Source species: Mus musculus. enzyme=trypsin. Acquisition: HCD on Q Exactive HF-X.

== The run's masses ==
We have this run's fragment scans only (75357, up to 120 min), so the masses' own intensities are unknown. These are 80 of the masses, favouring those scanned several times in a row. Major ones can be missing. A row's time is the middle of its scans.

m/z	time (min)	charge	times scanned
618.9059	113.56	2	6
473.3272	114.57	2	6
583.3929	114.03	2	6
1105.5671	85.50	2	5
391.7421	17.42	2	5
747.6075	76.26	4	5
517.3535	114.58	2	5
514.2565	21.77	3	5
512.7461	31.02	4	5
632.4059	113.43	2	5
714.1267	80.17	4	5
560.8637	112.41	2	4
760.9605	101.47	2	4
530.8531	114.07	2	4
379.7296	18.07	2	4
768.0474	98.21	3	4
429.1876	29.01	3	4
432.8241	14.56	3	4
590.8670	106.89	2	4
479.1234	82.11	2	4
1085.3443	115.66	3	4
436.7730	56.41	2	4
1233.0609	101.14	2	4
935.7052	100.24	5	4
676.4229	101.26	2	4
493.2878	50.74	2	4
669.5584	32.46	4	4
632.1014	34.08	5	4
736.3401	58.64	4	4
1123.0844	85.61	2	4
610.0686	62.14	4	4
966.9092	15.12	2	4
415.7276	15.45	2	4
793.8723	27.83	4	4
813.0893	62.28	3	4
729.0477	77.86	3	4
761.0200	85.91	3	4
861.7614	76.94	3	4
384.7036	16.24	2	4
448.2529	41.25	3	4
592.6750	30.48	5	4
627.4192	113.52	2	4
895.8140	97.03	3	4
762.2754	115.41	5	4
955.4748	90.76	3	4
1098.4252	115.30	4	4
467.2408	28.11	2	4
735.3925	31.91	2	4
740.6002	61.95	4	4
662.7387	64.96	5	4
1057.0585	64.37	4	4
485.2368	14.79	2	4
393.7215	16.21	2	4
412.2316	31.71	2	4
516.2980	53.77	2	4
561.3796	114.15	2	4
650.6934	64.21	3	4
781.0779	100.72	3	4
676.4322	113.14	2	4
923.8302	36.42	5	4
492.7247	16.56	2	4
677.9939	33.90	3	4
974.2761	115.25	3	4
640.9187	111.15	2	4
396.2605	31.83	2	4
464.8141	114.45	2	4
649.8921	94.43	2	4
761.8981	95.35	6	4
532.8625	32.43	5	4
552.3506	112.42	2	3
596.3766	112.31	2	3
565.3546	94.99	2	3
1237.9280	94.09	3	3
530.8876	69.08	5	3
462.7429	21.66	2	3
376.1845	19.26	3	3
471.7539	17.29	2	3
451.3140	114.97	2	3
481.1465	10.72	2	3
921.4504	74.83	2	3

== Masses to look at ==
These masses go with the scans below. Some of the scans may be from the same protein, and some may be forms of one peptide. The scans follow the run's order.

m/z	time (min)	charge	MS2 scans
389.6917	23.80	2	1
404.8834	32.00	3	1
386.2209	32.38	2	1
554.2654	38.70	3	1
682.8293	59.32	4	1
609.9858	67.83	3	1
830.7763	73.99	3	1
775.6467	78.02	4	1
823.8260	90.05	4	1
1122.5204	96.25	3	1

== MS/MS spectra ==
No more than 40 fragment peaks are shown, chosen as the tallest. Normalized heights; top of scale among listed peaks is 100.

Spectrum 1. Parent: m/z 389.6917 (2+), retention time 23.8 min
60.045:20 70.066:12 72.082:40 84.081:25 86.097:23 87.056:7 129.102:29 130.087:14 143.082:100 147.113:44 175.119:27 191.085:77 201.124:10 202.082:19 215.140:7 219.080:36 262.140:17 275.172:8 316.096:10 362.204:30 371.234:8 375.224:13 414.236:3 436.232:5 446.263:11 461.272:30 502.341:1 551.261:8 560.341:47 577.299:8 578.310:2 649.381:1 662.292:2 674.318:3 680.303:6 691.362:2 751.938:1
Peak identities: y1 (147.113), y2 (262.140), y3 (375.224), y4 (446.263), y5 (577.299), b2 (202.082), y1-H2O (129.102), y1-NH3 (130.087), y6-NH3 (674.318), b3-NH3 (316.096), a1 (60.045), Imm-K-NH3 (84.081), Imm-L/I (86.097), Imm-N (87.056)
Candidate: SNMALDK (0.99)
From: Lysine-rich nucleolar protein 1 (Knop1, Q9Z2Q2)
Likely also present: SMVVSGAK (2+, m/z 389.71): b2 (219.080), y3 (275.172), y4 (362.204), y5 (461.272), y6 (560.341)

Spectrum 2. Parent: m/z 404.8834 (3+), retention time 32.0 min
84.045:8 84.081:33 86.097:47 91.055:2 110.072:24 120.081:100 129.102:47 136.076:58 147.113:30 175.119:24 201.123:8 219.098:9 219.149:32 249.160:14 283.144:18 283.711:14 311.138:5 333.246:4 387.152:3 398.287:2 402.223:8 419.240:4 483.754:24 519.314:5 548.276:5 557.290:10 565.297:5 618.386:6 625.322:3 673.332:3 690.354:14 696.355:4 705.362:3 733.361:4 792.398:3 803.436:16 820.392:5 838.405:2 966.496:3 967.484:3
Peak identities: y1 (147.113), y6 (690.354), y7 (803.436), y7++ (402.223), y8 (966.496), y8++ (483.754), y9++ (557.290), y1-H2O (129.102), y6-NH3 (673.332), a2 (219.149), int(FY-CO) (283.144), int(FY) (311.138), Imm-K-NH3 (84.081), Imm-L/I (86.097), Imm-F (120.081), Imm-Y (136.076)
Candidate: VFYIDRNASK (0.99)
From: Lysine-rich nucleolar protein 1 (Knop1, Q9Z2Q2)

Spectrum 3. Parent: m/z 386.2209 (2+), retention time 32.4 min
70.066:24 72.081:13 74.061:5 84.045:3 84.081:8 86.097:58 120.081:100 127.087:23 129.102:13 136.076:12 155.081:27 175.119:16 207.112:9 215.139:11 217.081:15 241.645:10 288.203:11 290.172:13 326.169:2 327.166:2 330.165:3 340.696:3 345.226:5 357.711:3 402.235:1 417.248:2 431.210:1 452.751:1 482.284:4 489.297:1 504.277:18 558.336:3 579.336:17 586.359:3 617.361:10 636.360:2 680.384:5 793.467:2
Peak identities: y1 (175.119), y2 (288.203), y3 (417.248), y4 (504.277), y5 (617.361), y6++ (357.711), b2 (155.081), a2 (127.087), int(SE) (217.081), int(ISE) (330.165), Imm-P (70.066), Imm-E-H2O (84.045), Imm-L/I (86.097)
Candidate: GPISELR (0.85); alternatively GPLSELR (0.10)
Mass alone cannot separate the I and L versions.
From: Cell death regulator Aven (Aven, Q9D9K3) (or a close relative)
Likely also present: FSEITPHAVR (3+, m/z 386.21): y3 (345.226), y4 (482.284), y5 (579.336), y6 (680.384), y7 (793.467)

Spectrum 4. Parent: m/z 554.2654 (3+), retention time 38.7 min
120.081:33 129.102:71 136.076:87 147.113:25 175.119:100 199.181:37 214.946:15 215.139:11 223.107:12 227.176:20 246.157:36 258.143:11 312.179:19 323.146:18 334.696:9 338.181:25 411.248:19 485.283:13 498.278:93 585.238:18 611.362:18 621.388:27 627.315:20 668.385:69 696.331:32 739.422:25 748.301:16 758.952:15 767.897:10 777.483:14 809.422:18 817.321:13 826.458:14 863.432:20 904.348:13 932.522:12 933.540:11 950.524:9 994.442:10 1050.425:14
Peak identities: y1 (175.119), y2 (312.179), y3 (411.248), y4 (498.278), y5 (611.362), y6 (668.385), y6++ (334.696), y7 (739.422), y8 (826.458), b3 (323.146), b5 (585.238), b6 (748.301), b10 (1050.425), y8-NH3 (809.422), b7-H2O (817.321), int(GLS) (258.143), Imm-F (120.081), Imm-Y (136.076)
Candidate: NAHFDYSSAGLSVHR (0.99)
From: Hdc homolog, cell cycle regulator (Heca, Q3V1N5)

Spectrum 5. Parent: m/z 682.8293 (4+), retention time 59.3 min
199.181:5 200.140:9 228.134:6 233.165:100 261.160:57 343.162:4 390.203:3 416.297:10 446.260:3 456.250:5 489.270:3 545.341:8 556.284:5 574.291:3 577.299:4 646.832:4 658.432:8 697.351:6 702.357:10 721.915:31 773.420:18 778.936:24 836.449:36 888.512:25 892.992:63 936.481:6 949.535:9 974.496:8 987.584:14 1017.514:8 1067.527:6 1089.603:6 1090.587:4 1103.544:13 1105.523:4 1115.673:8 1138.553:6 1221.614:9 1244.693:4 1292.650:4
Peak identities: y8 (1017.514), y10 (1221.614), y11 (1292.650), y11++ (646.832), y12++ (697.351), b5 (574.291), b6 (702.357), b5-H2O (556.284), b6-NH3++ (343.162)
Candidate: KWTGTQFGQWDTAGFENEEQKLK (0.90)
From: Lysine-rich nucleolar protein 1 (Knop1, Q9Z2Q2)
Likely also present: FLIDNPTEKVTEIELRK (3+, m/z 682.38): b2 (261.160), y3 (416.297), b4 (489.270), y4 (545.341), y7 (888.512), y8 (987.584), y9 (1115.673)

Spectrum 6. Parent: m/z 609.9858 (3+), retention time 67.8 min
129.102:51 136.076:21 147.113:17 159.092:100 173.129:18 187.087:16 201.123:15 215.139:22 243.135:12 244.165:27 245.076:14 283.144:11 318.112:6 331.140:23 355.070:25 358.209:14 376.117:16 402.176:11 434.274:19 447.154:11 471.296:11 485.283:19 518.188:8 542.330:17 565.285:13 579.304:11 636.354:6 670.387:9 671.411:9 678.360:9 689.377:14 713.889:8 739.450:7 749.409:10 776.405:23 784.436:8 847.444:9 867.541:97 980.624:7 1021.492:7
Peak identities: y1 (147.113), y8 (867.541), y8++ (434.274), y9 (980.624), y13++ (713.889), y14++ (749.409), b3 (331.140), b4 (402.176), y1-H2O (129.102), y2-NH3 (201.123), int(EI-CO) (215.139), int(EI) (243.135), int(DE) (245.076), int(AMD) (318.112), int(MDE) (376.117), int(AMDE) (447.154), Imm-W (159.092)
Candidate: SGWAAMDEIPVLRPSAK (0.90)
From: Protein Jumonji (Jarid2, Q62315)

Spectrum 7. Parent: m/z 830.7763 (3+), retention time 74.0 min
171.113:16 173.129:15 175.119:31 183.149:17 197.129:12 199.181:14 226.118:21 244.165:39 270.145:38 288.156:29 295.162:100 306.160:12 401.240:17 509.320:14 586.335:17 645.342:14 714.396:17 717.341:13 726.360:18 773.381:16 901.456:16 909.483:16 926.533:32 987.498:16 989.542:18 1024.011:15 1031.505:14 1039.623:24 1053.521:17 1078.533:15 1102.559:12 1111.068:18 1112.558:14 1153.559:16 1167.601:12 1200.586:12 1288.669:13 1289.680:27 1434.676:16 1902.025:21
Peak identities: y1 (175.119), y5++ (295.162), y13++ (726.360), y20++ (1111.068), b8 (926.533), b9 (1039.623), b17 (1902.025), y13-NH3 (1434.676), y20-NH3++ (1102.559)
Candidate: IRDESIIVIPSTLAFMDSGNRR (0.60)
From: XIAP-associated factor 1 (Xaf1, Q5NBU8), if the peptide is right

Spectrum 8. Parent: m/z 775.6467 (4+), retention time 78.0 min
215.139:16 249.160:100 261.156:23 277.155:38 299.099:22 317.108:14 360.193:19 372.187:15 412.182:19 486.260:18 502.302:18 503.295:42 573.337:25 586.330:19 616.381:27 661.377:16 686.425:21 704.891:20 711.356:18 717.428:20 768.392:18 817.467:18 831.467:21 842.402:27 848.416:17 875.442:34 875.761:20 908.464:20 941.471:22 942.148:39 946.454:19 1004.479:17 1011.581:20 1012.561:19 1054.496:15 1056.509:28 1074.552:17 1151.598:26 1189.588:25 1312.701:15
Peak identities: y2 (261.156), y4 (502.302), y5 (573.337), y6 (686.425), y7 (817.467), y9 (1074.552), y10 (1189.588), b2 (277.155), y3-NH3 (372.187), b3-H2O (360.193), a2 (249.160)
Candidate: YLTVATVFRGPMSMKEVDEQMLAIQNK (0.90)
From: Tubulin beta-6 chain (Tubb6, Q922F4)

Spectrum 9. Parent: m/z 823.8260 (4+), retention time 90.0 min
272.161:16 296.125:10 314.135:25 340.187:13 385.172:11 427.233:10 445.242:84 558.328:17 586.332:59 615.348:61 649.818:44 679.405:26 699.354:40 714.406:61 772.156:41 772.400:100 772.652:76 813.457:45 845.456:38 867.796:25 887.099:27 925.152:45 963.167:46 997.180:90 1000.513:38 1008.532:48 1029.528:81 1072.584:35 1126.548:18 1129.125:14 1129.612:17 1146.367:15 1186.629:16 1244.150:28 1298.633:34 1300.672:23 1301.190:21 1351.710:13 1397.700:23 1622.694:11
Peak identities: none made
Candidate: none found

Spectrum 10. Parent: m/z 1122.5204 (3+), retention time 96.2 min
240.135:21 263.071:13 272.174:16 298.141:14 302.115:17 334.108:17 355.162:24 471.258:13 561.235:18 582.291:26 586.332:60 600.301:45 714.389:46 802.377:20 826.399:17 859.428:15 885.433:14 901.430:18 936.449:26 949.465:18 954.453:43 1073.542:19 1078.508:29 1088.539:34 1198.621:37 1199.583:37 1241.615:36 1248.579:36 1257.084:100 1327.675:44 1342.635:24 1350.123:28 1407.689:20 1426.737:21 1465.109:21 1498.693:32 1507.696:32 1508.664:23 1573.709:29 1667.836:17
Peak identities: b4 (471.258), b5 (600.301), b7 (826.399), b8 (954.453), b15 (1667.836), b17++ (949.465), b19++ (1078.508), b22++ (1257.084), b23++ (1350.123), b26++ (1507.696), b2-H2O (240.135), b3-NH3 (355.162), b5-H2O (582.291), b8-H2O (936.449), b22-NH3++ (1248.579), b26-H2O++ (1498.693), int(DW) (302.115), int(DSM) (334.108)
Candidate: EKNVEPEQPSTSKNVTEEELEDWLDSMIS as its M+2 isotope (0.90)
From: Cell death regulator Aven (Aven, Q9D9K3)

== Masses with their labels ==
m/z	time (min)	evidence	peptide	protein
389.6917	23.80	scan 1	SNMALDK	Knop1
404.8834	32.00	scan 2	VFYIDRNASK	Knop1
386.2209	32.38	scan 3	GPISELR	Aven (or a close relative)
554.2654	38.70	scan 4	NAHFDYSSAGLSVHR	Heca
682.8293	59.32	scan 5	KWTGTQFGQWDTAGFENEEQKLK	Knop1
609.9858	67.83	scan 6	SGWAAMDEIPVLRPSAK	Jarid2
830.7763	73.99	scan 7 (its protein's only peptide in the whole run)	IRDESIIVIPSTLAFMDSGNRR (uncertain)	Xaf1, if the peptide is right (rests on one peptide)
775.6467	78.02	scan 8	YLTVATVFRGPMSMKEVDEQMLAIQNK	Tubb6
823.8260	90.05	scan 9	no label	-
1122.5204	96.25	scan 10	EKNVEPEQPSTSKNVTEEELEDWLDSMIS as its M+2 isotope	Aven

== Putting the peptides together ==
- Scans 1, 2 and 5: 3 peptides of Lysine-rich nucleolar protein 1 (Knop1, Q9Z2Q2). These scans cover residues 373-395, 420-426 and 463-472 of its 478 residues.
- Scans 3 and 10: 2 peptides of Cell death regulator Aven (Aven, Q9D9K3). These scans cover residues 219-225 and 314-342 of its 342 residues. 1 of the peptides could also come from a close relative.